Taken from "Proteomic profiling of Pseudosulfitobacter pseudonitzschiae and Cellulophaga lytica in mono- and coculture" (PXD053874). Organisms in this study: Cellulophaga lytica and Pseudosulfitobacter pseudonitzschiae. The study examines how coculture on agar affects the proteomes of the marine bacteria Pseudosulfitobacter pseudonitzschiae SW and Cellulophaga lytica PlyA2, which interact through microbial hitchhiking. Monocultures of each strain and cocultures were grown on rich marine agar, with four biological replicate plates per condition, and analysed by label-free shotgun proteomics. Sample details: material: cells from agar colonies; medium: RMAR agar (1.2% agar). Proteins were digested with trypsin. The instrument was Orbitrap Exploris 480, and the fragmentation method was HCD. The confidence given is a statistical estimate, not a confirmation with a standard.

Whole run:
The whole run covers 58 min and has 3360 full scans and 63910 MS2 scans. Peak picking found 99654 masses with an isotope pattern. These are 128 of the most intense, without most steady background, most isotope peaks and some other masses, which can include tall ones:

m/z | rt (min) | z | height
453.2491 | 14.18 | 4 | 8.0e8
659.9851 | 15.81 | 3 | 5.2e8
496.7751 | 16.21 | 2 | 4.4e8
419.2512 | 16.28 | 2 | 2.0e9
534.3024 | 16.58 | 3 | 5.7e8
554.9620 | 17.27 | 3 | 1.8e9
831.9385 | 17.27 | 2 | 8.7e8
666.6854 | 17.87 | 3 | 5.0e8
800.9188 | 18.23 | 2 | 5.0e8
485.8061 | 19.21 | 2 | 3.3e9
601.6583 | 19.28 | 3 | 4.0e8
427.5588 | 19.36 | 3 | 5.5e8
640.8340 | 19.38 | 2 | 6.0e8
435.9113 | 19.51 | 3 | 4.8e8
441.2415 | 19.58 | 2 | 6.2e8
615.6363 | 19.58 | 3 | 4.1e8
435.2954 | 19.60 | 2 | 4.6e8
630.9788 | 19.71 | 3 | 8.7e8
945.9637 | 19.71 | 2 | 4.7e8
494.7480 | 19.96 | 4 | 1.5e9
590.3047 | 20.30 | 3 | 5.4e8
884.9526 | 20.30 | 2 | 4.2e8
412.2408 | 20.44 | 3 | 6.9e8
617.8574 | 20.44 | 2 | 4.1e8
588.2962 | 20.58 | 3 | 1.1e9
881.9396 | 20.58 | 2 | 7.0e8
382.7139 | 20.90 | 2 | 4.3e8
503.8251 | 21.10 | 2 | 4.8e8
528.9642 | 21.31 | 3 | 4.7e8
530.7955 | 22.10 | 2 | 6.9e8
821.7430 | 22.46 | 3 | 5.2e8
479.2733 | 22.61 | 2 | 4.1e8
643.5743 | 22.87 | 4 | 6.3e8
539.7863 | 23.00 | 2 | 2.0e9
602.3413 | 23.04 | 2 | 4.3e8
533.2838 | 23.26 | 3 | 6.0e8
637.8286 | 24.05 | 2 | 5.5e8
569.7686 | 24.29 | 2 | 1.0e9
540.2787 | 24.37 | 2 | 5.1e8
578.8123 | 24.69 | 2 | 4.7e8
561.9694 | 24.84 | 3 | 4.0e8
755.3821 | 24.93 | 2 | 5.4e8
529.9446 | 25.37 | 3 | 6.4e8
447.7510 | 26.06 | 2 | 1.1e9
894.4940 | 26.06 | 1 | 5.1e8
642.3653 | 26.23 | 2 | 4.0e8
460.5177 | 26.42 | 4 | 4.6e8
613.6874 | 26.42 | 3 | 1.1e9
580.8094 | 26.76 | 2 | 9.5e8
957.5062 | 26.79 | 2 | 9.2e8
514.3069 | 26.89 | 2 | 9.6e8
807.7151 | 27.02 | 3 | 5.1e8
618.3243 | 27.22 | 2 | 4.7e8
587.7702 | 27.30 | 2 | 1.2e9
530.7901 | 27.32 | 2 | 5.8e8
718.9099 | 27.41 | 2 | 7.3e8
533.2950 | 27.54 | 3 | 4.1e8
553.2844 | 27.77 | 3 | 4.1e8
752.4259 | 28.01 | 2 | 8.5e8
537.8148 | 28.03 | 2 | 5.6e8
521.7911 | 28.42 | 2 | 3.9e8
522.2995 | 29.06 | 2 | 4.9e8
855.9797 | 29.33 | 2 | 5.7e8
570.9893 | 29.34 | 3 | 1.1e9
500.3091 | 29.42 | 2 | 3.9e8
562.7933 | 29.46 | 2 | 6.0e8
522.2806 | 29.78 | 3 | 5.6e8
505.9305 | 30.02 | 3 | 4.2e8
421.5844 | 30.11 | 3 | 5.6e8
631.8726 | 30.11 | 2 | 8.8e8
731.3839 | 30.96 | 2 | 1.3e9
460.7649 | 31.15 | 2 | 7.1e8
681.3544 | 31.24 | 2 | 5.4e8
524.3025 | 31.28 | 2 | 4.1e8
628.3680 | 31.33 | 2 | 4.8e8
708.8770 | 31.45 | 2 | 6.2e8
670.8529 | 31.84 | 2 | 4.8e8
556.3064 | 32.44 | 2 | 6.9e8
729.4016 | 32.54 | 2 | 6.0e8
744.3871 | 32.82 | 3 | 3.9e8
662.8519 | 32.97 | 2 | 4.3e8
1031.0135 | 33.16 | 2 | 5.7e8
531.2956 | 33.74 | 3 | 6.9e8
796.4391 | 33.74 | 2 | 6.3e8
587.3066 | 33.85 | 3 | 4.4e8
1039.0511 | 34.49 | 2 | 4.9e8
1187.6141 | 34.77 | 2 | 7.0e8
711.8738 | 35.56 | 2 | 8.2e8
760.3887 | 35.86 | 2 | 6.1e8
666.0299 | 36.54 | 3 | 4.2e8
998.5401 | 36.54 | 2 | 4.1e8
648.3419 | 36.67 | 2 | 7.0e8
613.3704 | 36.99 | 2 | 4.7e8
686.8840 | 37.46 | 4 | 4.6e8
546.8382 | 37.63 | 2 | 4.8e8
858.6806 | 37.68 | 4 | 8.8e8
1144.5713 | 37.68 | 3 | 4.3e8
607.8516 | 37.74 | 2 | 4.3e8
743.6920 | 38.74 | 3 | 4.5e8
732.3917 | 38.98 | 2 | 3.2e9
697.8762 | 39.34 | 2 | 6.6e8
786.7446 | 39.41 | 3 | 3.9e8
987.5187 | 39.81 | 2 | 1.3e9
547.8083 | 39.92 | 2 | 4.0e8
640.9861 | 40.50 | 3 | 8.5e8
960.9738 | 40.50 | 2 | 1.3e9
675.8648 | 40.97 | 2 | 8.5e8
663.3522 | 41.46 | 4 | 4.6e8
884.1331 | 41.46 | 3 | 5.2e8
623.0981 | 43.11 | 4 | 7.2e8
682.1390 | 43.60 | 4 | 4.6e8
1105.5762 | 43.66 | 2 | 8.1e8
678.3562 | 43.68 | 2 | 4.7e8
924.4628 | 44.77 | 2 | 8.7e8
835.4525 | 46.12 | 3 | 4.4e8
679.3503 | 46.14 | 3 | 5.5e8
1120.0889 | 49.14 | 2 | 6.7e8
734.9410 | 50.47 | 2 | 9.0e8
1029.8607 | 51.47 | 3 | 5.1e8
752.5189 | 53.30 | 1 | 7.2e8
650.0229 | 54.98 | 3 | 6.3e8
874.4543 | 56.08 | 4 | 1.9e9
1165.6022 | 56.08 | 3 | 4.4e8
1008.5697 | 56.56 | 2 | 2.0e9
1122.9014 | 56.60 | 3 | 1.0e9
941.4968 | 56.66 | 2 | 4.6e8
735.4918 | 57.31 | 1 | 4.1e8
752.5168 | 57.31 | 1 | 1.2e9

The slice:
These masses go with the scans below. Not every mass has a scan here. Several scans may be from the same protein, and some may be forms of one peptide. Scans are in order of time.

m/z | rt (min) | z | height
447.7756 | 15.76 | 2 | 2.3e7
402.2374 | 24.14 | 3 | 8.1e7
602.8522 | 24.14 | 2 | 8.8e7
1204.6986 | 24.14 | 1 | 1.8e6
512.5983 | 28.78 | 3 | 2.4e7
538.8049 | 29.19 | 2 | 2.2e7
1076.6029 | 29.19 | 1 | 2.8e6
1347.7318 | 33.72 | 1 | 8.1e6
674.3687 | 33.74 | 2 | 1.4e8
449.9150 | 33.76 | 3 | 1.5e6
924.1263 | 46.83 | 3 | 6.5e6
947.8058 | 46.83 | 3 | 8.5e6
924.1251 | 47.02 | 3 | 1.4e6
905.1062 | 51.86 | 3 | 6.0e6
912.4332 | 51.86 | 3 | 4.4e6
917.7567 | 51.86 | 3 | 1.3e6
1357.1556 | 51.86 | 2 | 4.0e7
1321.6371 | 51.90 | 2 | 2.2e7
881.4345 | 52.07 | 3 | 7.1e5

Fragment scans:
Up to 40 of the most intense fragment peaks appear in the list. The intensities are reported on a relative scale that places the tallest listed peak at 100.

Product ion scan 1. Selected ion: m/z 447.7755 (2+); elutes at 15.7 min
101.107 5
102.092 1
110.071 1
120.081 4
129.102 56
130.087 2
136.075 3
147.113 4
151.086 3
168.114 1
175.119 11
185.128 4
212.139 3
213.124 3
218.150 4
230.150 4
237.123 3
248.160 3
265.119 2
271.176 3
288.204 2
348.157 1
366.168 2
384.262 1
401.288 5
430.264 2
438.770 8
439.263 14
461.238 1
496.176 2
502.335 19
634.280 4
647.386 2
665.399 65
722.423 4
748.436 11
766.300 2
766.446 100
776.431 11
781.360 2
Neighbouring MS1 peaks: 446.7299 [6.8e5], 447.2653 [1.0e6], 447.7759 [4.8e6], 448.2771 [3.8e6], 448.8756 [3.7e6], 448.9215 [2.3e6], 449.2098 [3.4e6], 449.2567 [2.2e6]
Peak identities:
- 175.119: y1
- 288.204: y2
- 401.288: y3
- 502.335: y4
- 665.399: y5
- 766.446: y6
- 230.150: b2
- 271.176: y2-NH3
- 384.262: y3-NH3
- 647.386: y5-H2O
- 748.436: y6-H2O
- 212.139: b2-H2O
- 213.124: b2-NH3
- 101.107: a1
- 438.770: p-H2O++
- 439.263: p-NH3++
- 237.123: internal-TY-CO
- 265.119: internal-TY
- 348.157: internal-TYT-H2O
- 366.168: internal-TYT
- 136.075: immonium Y
What it could be:
1) KTYTILR (0.99)
Source protein: Glutamine--scyllo-inositol transaminase (Celly_3038, F0RDB3)

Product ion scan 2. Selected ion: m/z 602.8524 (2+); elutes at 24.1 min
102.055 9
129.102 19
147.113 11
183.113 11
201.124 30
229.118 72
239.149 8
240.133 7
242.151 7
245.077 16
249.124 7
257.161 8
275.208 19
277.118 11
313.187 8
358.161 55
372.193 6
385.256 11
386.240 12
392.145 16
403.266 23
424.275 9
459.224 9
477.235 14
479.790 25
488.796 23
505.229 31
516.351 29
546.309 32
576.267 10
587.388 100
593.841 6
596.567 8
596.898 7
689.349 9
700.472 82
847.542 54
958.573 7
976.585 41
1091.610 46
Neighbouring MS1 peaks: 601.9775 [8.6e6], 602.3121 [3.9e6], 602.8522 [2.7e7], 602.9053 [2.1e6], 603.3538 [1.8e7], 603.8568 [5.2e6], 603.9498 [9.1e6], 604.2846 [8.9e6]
Peak identities:
- 147.113: y1
- 275.208: y2
- 403.266: y3
- 516.351: y4
- 587.388: y5
- 700.472: y6
- 847.542: y7
- 424.275: y7++
- 976.585: y8
- 488.796: y8++
- 1091.610: y9
- 546.309: y9++
- 229.118: b2
- 358.161: b3
- 505.229: b4
- 689.349: b6
- 129.102: y1-H2O
- 385.256: y3-H2O
- 386.240: y3-NH3
- 958.573: y8-H2O
- 479.790: y8-H2O++
- 201.124: a2
- 477.235: a4
- 593.841: p-H2O++
- 242.151: internal-IQ
- 245.077: internal-DE
- 249.124: internal-EF-CO
- 257.161: internal-QK
- 277.118: internal-EF
- 313.187: internal-AIQ
- 392.145: internal-DEF
- 102.055: immonium E
What it could be:
1) LDEFIAIQKK (0.99)
Source protein: Glutamine--scyllo-inositol transaminase (Celly_3038, F0RDB3)

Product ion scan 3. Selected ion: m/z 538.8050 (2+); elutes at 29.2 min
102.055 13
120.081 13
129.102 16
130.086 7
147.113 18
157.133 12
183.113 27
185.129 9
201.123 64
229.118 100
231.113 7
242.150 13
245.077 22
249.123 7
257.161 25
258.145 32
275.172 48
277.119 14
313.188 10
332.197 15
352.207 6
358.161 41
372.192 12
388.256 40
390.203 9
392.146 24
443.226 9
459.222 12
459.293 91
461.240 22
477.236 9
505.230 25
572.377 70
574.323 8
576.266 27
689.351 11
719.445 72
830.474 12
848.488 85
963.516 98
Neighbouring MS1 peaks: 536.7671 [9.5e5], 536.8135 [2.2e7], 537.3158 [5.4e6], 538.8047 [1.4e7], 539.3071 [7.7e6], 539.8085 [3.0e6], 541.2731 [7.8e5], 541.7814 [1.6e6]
Compared with scan 2, the neutral mass is about 128.09 Da lighter. Shared peaks include scan 2's b2, b3, b4, b6 and y1. Moved by the same mass: that scan's y3 to 275.172 (y2 here), y4 to 388.256 (y3 here), y5 to 459.293 (y4 here), y6 to 572.377 (y5 here), y7 to 719.445 (y6 here).
Peak identities:
- 147.113: y1
- 275.172: y2
- 388.256: y3
- 459.293: y4
- 572.377: y5
- 719.445: y6
- 848.488: y7
- 963.516: y8
- 229.118: b2
- 358.161: b3
- 505.230: b4
- 689.351: b6
- 129.102: y1-H2O
- 130.086: y1-NH3
- 257.161: y2-H2O
- 258.145: y2-NH3
- 830.474: y7-H2O
- 201.123: a2
- 477.236: a4
- 157.133: internal-IA-CO
- 185.129: internal-IA
- 242.150: internal-IQ
- 245.077: internal-DE
- 249.123: internal-EF-CO
- 277.119: internal-EF
- 313.188: internal-AIQ
- 332.197: internal-FIA
- 372.192: internal-EFI-H2O
- 390.203: internal-EFI
- 392.146: internal-DEF
- 461.240: internal-EFIA
- 102.055: immonium E
- 120.081: immonium F
What it could be:
1) LDEFIAIQK (0.99)
Source protein: Glutamine--scyllo-inositol transaminase (Celly_3038, F0RDB3)

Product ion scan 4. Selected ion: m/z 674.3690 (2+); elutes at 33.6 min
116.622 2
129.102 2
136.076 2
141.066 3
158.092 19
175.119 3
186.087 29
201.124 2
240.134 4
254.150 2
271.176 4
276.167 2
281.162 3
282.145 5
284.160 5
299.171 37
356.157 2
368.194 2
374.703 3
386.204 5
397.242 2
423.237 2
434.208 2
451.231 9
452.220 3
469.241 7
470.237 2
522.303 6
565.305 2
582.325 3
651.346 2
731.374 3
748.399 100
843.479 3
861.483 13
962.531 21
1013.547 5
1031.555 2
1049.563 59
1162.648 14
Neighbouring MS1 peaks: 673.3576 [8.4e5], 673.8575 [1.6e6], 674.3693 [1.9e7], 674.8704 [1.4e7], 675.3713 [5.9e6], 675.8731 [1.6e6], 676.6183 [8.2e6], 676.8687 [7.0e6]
Peak identities:
- 175.119: y1
- 423.237: y3
- 522.303: y4
- 651.346: y5
- 748.399: y6
- 374.703: y6++
- 861.483: y7
- 962.531: y8
- 1049.563: y9
- 1162.648: y10
- 186.087: b2
- 299.171: b3
- 386.204: b4
- 731.374: y6-NH3
- 843.479: y7-H2O
- 1031.555: y9-H2O
- 281.162: b3-H2O
- 282.145: b3-NH3
- 368.194: b4-H2O
- 469.241: b5-H2O
- 582.325: b6-H2O
- 158.092: a2
- 271.176: a3
- 201.124: internal-LS
What it could be:
1) NALSTIPEVTFR (0.99)
Source protein: Glutamine--scyllo-inositol transaminase (Celly_3038, F0RDB3)

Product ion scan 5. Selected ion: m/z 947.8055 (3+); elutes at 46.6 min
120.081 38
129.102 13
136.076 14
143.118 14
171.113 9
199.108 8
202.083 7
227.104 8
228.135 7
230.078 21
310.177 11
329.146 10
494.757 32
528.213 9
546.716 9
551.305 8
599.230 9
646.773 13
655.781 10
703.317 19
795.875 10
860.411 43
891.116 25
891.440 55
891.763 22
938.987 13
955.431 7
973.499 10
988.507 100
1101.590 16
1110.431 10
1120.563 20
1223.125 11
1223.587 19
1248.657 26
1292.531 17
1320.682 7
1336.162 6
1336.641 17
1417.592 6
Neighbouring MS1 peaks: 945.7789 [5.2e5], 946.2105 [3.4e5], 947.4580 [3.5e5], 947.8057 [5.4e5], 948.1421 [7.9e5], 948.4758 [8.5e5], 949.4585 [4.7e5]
Peak identities:
- 988.507: y8
- 494.757: y8++
- 1101.590: y9
- 551.305: y9++
- 1248.657: y10
- 1336.162: y23++
- 171.113: b2
- 129.102: y1-H2O
- 143.118: a2
- 199.108: internal-PT
- 227.104: internal-PE
- 599.230: internal-PEGGEE
- 120.081: immonium F
- 136.076: immonium Y
What it could be:
1) AVPEGGEENYSFLSIFLPTEEQTRK (0.60)
Source protein: Glutamine--scyllo-inositol transaminase (Celly_3038, F0RDB3), if the peptide is right

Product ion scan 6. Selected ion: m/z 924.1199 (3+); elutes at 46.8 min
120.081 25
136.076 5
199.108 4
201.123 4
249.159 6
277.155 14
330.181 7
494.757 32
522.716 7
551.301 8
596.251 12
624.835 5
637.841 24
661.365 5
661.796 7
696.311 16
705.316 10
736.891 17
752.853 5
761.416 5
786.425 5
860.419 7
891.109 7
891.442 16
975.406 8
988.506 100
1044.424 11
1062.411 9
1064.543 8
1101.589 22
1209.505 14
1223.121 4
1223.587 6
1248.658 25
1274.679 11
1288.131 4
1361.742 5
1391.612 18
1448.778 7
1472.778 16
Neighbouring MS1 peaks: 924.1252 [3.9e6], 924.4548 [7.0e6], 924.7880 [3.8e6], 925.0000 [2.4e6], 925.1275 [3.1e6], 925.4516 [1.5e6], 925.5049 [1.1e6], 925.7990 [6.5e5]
Peak identities:
- 661.365: y5
- 988.506: y8
- 494.757: y8++
- 1101.589: y9
- 551.301: y9++
- 1248.658: y10
- 624.835: y10++
- 1361.742: y11
- 1448.778: y12
- 975.406: b9
- 1209.505: b11
- 1044.424: b10-H2O
- 1391.612: b13-H2O
- 199.108: internal-PT
- 201.123: internal-LS
- 120.081: immonium F
- 136.076: immonium Y
What it could be:
1) VPEGGEENYSFLSIFLPTEEQTRK (0.90)
Source protein: Glutamine--scyllo-inositol transaminase (Celly_3038, F0RDB3)

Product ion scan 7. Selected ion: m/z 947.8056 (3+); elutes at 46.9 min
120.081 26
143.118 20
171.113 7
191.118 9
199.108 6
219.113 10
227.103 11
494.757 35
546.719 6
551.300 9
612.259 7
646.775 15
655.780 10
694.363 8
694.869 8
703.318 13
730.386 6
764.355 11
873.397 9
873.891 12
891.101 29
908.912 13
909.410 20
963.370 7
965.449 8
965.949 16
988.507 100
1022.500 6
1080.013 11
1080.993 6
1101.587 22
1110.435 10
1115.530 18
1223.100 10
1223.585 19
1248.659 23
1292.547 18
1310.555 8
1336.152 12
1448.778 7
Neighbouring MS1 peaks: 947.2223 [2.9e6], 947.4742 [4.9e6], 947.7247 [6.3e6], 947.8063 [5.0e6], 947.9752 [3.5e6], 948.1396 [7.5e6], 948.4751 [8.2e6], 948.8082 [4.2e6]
Against scan 6, the neutral mass is about 71.06 Da heavier. The two peak together, so the shorter may have broken off the longer in the ion source. Shared peaks include that scan's y8, y8++, y9, y9++, y10 and y12.
Peak identities:
- 988.507: y8
- 494.757: y8++
- 1101.587: y9
- 551.300: y9++
- 1248.659: y10
- 1448.778: y12
- 1223.100: y21++
- 1336.152: y23++
- 891.101: y23+++
- 171.113: b2
- 143.118: a2
- 199.108: internal-PT
- 227.103: internal-PE
- 120.081: immonium F
What it could be:
1) AVPEGGEENYSFLSIFLPTEEQTRK (0.90)
Source protein: Glutamine--scyllo-inositol transaminase (Celly_3038, F0RDB3)

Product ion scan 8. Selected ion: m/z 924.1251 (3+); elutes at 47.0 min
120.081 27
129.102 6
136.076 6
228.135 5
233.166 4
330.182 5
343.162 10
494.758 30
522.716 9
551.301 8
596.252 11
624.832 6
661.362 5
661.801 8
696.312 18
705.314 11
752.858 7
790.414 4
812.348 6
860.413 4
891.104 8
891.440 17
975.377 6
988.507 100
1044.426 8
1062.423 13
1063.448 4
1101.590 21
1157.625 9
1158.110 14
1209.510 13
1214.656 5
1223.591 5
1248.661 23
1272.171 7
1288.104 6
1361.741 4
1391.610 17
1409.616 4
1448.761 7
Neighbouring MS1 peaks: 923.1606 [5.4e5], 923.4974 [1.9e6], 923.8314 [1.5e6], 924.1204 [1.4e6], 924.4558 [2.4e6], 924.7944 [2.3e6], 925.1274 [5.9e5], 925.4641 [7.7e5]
Same precursor as scan 6 and at about the same time. The peaks in common include scan 6's y8, y8++, y9, y9++, y10, y10++, y11 and y12.
Peak identities:
- 661.362: y5
- 790.414: y6
- 891.440: y7
- 988.507: y8
- 494.758: y8++
- 1101.590: y9
- 551.301: y9++
- 1248.661: y10
- 624.832: y10++
- 1361.741: y11
- 1448.761: y12
- 891.104: y23+++
- 812.348: b8
- 1062.423: b10
- 1209.510: b11
- 1409.616: b13
- 129.102: y1-H2O
- 1044.426: b10-H2O
- 1391.610: b13-H2O
- 120.081: immonium F
- 136.076: immonium Y
What it could be:
1) VPEGGEENYSFLSIFLPTEEQTRK (0.90)
Source protein: Glutamine--scyllo-inositol transaminase (Celly_3038, F0RDB3)

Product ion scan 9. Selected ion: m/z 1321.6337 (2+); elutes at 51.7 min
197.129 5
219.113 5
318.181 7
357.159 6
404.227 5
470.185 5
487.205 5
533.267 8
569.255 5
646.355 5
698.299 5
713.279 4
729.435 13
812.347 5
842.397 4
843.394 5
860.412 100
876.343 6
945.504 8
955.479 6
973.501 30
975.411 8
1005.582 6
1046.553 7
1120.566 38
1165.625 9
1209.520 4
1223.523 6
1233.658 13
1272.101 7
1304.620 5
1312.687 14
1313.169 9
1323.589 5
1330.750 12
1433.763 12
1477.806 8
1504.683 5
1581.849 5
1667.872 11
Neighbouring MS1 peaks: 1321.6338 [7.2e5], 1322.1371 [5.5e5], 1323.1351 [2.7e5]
Against scan 6, the neutral mass is about 128.09 Da lighter. Shared peaks include that scan's b9 and b11. Moved by the same mass: scan 6's y5 to 533.267 (y4 here), y8 to 860.412 (y7 here), y9 to 973.501 (y8 here), y10 to 1120.566 (y9 here), y11 to 1233.658 (y10 here).
Peak identities:
- 404.227: y3
- 533.267: y4
- 860.412: y7
- 973.501: y8
- 1120.566: y9
- 1233.658: y10
- 1433.763: y12
- 1667.872: y14
- 1272.101: y22++
- 197.129: b2
- 569.255: b6
- 698.299: b7
- 812.347: b8
- 975.411: b9
- 1209.520: b11
- 842.397: y7-H2O
- 843.394: y7-NH3
- 955.479: y8-H2O
- 1504.683: b14-H2O
What it could be:
1) VPEGGEENYSFLSIFLPTEEQTR (0.99)
Source protein: Glutamine--scyllo-inositol transaminase (Celly_3038, F0RDB3)

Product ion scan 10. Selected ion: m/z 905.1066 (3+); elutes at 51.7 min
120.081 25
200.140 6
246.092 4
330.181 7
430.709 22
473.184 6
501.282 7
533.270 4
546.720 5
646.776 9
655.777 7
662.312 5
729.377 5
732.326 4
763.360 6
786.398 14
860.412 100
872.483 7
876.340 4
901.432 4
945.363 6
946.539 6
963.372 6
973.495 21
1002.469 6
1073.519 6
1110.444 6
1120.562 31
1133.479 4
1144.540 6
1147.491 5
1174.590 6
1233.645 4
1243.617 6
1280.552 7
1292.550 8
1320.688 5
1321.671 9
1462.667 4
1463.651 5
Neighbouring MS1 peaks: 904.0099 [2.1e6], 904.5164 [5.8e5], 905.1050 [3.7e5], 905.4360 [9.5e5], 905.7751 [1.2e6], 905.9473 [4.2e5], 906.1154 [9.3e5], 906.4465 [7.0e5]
Against scan 9, the neutral mass is about 71.05 Da heavier. Shared peaks include that scan's y4, y7, y8, y9 and y10. Shifted by that mass: that scan's b11 to 1280.552 (b12 here).
Peak identities:
- 533.270: y4
- 662.312: y5
- 763.360: y6
- 860.412: y7
- 430.709: y7++
- 973.495: y8
- 1120.562: y9
- 1233.645: y10
- 1320.688: y11
- 1133.479: b11
- 1280.552: b12
- 1462.667: b14-H2O
- 1463.651: b14-NH3
- 120.081: immonium F
What it could be:
1) AVPEGGEENYSFLSIFLPTEEQTR (0.90)
Source protein: Glutamine--scyllo-inositol transaminase (Celly_3038, F0RDB3)
Apparently also in the isolation window: NMVTGAAQMDGAILVVAATDGPMPQTR, charge 3, m/z 905.78; its peaks: b2 246.092, y4 501.282, y6 729.377, y7 786.398, y9 1002.469, y11 1144.540, b12 1147.491, y12 1243.617

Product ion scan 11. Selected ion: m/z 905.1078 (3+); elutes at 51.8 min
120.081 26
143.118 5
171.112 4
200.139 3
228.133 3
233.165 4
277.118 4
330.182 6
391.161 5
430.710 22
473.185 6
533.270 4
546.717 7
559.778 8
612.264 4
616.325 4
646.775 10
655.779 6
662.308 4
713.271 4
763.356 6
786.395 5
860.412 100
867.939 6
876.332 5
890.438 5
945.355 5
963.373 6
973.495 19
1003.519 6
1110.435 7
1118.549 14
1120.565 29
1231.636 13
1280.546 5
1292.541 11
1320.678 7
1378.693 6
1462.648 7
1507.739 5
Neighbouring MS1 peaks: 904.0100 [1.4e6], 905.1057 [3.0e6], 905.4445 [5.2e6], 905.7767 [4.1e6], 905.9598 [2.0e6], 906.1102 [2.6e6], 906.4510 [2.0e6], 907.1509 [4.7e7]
The same precursor as scan 10 and at about the same time. Recurring here: that scan's y4, y5, y6, y7, y7++, y8, y9 and y11.
Peak identities:
- 533.270: y4
- 662.308: y5
- 763.356: y6
- 860.412: y7
- 430.710: y7++
- 973.495: y8
- 1120.565: y9
- 1320.678: y11
- 171.112: b2
- 1280.546: b12
- 1462.648: b14-H2O
- 143.118: a2
- 120.081: immonium F
What it could be:
1) AVPEGGEENYSFLSIFLPTEEQTR (0.90)
Source protein: Glutamine--scyllo-inositol transaminase (Celly_3038, F0RDB3)

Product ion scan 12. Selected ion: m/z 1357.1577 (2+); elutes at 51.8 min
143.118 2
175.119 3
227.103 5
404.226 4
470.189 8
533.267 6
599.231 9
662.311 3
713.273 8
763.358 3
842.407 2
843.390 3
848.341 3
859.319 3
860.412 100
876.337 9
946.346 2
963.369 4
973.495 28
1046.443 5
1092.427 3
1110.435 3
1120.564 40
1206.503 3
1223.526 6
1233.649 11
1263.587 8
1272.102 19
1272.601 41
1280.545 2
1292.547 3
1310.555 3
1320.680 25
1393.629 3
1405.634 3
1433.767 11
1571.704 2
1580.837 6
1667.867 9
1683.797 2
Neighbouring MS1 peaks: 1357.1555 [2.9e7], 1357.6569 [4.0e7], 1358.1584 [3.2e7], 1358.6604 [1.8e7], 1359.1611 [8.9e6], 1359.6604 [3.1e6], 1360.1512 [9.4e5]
The same neutral mass as scan 11, at another charge and at about the same time. Shared peaks include that scan's b12, y4, y5, y6, y7, y8, y9 and y11.
Peak identities:
- 175.119: y1
- 404.226: y3
- 533.267: y4
- 662.311: y5
- 763.358: y6
- 860.412: y7
- 973.495: y8
- 1120.564: y9
- 1233.649: y10
- 1320.680: y11
- 1433.767: y12
- 1580.837: y13
- 1667.867: y14
- 1272.102: y22++
- 1046.443: b10
- 1280.545: b12
- 1393.629: b13
- 842.407: y7-H2O
- 843.390: y7-NH3
- 1263.587: y22-NH3++
- 143.118: a2
- 227.103: internal-PE
- 470.189: internal-PEGGE
- 599.231: internal-PEGGEE
- 1272.601: y22++ M+1
What it could be:
1) AVPEGGEENYSFLSIFLPTEEQTR (0.99)
Source protein: Glutamine--scyllo-inositol transaminase (Celly_3038, F0RDB3)

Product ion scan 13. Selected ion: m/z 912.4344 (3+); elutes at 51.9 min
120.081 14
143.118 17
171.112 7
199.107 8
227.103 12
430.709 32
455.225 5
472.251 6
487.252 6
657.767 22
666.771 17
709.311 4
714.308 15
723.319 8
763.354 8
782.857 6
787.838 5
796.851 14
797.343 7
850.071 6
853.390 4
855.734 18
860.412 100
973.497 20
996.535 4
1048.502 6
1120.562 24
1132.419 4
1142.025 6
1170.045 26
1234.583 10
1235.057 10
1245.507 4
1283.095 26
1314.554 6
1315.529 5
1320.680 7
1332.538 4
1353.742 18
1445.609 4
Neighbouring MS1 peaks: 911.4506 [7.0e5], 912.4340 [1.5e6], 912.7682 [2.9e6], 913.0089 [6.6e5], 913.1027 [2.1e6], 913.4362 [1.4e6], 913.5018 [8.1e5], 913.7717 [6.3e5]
Peak identities:
- 763.354: y6
- 860.412: y7
- 430.709: y7++
- 973.497: y8
- 487.252: y8++
- 1120.562: y9
- 1320.680: y11
- 1048.502: y17++
- 1170.045: y20++
- 1283.095: y22++
- 855.734: y22+++
- 171.112: b2
- 143.118: a2
- 199.107: internal-PT
- 227.103: internal-PE
- 120.081: immonium F
What it could be:
1) AVPEGGEENYSFLSIFLPTEEQTR plus a sodium ion in place of a proton (+21.982 Da), site not determined (0.40)
Source protein: Glutamine--scyllo-inositol transaminase (Celly_3038, F0RDB3), if the peptide is right

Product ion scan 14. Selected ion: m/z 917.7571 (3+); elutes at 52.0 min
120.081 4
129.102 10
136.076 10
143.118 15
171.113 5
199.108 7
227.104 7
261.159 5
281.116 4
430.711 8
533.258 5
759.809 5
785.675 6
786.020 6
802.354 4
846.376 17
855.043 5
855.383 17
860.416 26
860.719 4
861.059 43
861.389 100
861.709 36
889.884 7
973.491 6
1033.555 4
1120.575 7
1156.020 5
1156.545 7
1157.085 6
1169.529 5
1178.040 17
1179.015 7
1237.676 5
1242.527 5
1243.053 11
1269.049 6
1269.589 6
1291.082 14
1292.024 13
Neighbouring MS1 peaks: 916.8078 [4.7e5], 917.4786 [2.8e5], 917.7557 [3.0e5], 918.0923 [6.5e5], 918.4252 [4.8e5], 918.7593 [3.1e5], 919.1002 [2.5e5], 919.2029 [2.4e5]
Peak identities:
- 533.258: y4
- 860.416: y7
- 430.711: y7++
- 973.491: y8
- 1120.575: y9
- 1178.040: y20++
- 1242.527: y21++
- 1291.082: y22++
- 861.059: y22+++
- 171.113: b2
- 1169.529: y20-NH3++
- 143.118: a2
- 120.081: immonium F
- 136.076: immonium Y
- 861.389: y22+++ M+1
What it could be:
1) AVPEGGEENYSFLSIFLPTEEQTR with a calcium ion in place of two protons (+37.947 Da); the site is not settled (0.40)
Source protein: Glutamine--scyllo-inositol transaminase (Celly_3038, F0RDB3), if the peptide is right

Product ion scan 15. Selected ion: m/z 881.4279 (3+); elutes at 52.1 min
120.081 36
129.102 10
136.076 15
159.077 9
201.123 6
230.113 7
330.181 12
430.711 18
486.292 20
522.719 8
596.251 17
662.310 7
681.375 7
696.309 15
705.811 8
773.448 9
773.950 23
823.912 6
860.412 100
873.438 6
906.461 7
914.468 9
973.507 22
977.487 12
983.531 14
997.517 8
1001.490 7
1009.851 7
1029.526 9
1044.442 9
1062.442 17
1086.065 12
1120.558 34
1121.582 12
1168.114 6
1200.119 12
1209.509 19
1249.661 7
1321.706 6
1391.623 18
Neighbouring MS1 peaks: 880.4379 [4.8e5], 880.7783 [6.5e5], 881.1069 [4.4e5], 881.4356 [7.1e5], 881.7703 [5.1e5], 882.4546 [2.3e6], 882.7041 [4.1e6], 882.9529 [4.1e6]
The same neutral mass as scan 9, at another charge and at about the same time. Shared peaks include that scan's b11, y7, y8 and y9.
Peak identities:
- 662.310: y5
- 860.412: y7
- 430.711: y7++
- 973.507: y8
- 1120.558: y9
- 1062.442: b10
- 1209.509: b11
- 1044.442: b10-H2O
- 1391.623: b13-H2O
- 201.123: internal-LS
- 230.113: internal-QT
- 120.081: immonium F
- 136.076: immonium Y
What it could be:
1) VPEGGEENYSFLSIFLPTEEQTR (0.90)
Source protein: Glutamine--scyllo-inositol transaminase (Celly_3038, F0RDB3)

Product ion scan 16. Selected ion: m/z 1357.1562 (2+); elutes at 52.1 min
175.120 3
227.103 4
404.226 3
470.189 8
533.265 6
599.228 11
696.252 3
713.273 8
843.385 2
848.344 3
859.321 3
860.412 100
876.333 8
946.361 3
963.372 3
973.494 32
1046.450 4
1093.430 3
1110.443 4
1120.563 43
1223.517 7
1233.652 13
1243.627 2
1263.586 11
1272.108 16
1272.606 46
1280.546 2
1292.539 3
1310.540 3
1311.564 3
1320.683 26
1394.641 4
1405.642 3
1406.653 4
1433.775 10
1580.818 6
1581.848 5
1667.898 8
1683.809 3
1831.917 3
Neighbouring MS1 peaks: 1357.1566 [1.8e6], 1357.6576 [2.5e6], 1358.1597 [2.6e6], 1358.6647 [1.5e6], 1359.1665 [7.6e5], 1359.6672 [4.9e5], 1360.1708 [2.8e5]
Same neutral mass as scan 10, at another charge and at about the same time. Recurring here: scan 10's b12, y4, y7, y8, y9, y10 and y11.
Peak identities:
- 175.120: y1
- 404.226: y3
- 533.265: y4
- 860.412: y7
- 973.494: y8
- 1120.563: y9
- 1233.652: y10
- 1320.683: y11
- 1433.775: y12
- 1580.818: y13
- 1272.108: y22++
- 1046.450: b10
- 1280.546: b12
- 843.385: y7-NH3
- 1263.586: y22-NH3++
- 227.103: internal-PE
- 470.189: internal-PEGGE
- 599.228: internal-PEGGEE
- 1272.606: y22++ M+1
What it could be:
1) AVPEGGEENYSFLSIFLPTEEQTR (0.99)
Source protein: Glutamine--scyllo-inositol transaminase (Celly_3038, F0RDB3)

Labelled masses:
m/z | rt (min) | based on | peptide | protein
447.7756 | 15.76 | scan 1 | KTYTILR | Glutamine--scyllo-inositol transaminase (F0RDB3)
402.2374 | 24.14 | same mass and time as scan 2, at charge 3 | LDEFIAIQKK | Glutamine--scyllo-inositol transaminase (F0RDB3)
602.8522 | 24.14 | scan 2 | LDEFIAIQKK | Glutamine--scyllo-inositol transaminase (F0RDB3)
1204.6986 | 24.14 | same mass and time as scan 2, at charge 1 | LDEFIAIQKK | Glutamine--scyllo-inositol transaminase (F0RDB3)
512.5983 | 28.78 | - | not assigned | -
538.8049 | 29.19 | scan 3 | LDEFIAIQK | Glutamine--scyllo-inositol transaminase (F0RDB3)
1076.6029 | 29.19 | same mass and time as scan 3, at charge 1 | LDEFIAIQK | Glutamine--scyllo-inositol transaminase (F0RDB3)
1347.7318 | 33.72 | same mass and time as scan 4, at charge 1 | NALSTIPEVTFR | Glutamine--scyllo-inositol transaminase (F0RDB3)
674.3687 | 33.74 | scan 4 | NALSTIPEVTFR | Glutamine--scyllo-inositol transaminase (F0RDB3)
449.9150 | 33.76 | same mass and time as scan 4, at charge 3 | NALSTIPEVTFR | Glutamine--scyllo-inositol transaminase (F0RDB3)
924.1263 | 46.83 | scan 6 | VPEGGEENYSFLSIFLPTEEQTRK | Glutamine--scyllo-inositol transaminase (F0RDB3)
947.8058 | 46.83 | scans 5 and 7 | AVPEGGEENYSFLSIFLPTEEQTRK | Glutamine--scyllo-inositol transaminase (F0RDB3)
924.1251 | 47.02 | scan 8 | VPEGGEENYSFLSIFLPTEEQTRK | Glutamine--scyllo-inositol transaminase (F0RDB3)
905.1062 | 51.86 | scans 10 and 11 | AVPEGGEENYSFLSIFLPTEEQTR | Glutamine--scyllo-inositol transaminase (F0RDB3)
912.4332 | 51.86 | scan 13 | AVPEGGEENYSFLSIFLPTEEQTR plus a sodium ion in place of a proton (+21.982 Da), site not determined (only a guess) | Glutamine--scyllo-inositol transaminase (F0RDB3), if the peptide is right
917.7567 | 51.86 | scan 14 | AVPEGGEENYSFLSIFLPTEEQTR and a calcium ion in place of two protons (+37.947 Da), position not fixed by the fragments (only a guess) | Glutamine--scyllo-inositol transaminase (F0RDB3), if the peptide is right
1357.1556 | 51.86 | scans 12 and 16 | AVPEGGEENYSFLSIFLPTEEQTR | Glutamine--scyllo-inositol transaminase (F0RDB3)
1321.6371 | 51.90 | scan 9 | VPEGGEENYSFLSIFLPTEEQTR | Glutamine--scyllo-inositol transaminase (F0RDB3)
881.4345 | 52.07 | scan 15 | VPEGGEENYSFLSIFLPTEEQTR | Glutamine--scyllo-inositol transaminase (F0RDB3)

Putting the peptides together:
- Scans 1, 2, 3, 4, 6, 7, 8, 9, 10, 11, 12, 15 and 16: 8 peptides of Glutamine--scyllo-inositol transaminase (Celly_3038, F0RDB3). These scans cover residues 251-303 of its 397 residues. Scans 5, 13 and 14 may belong here too.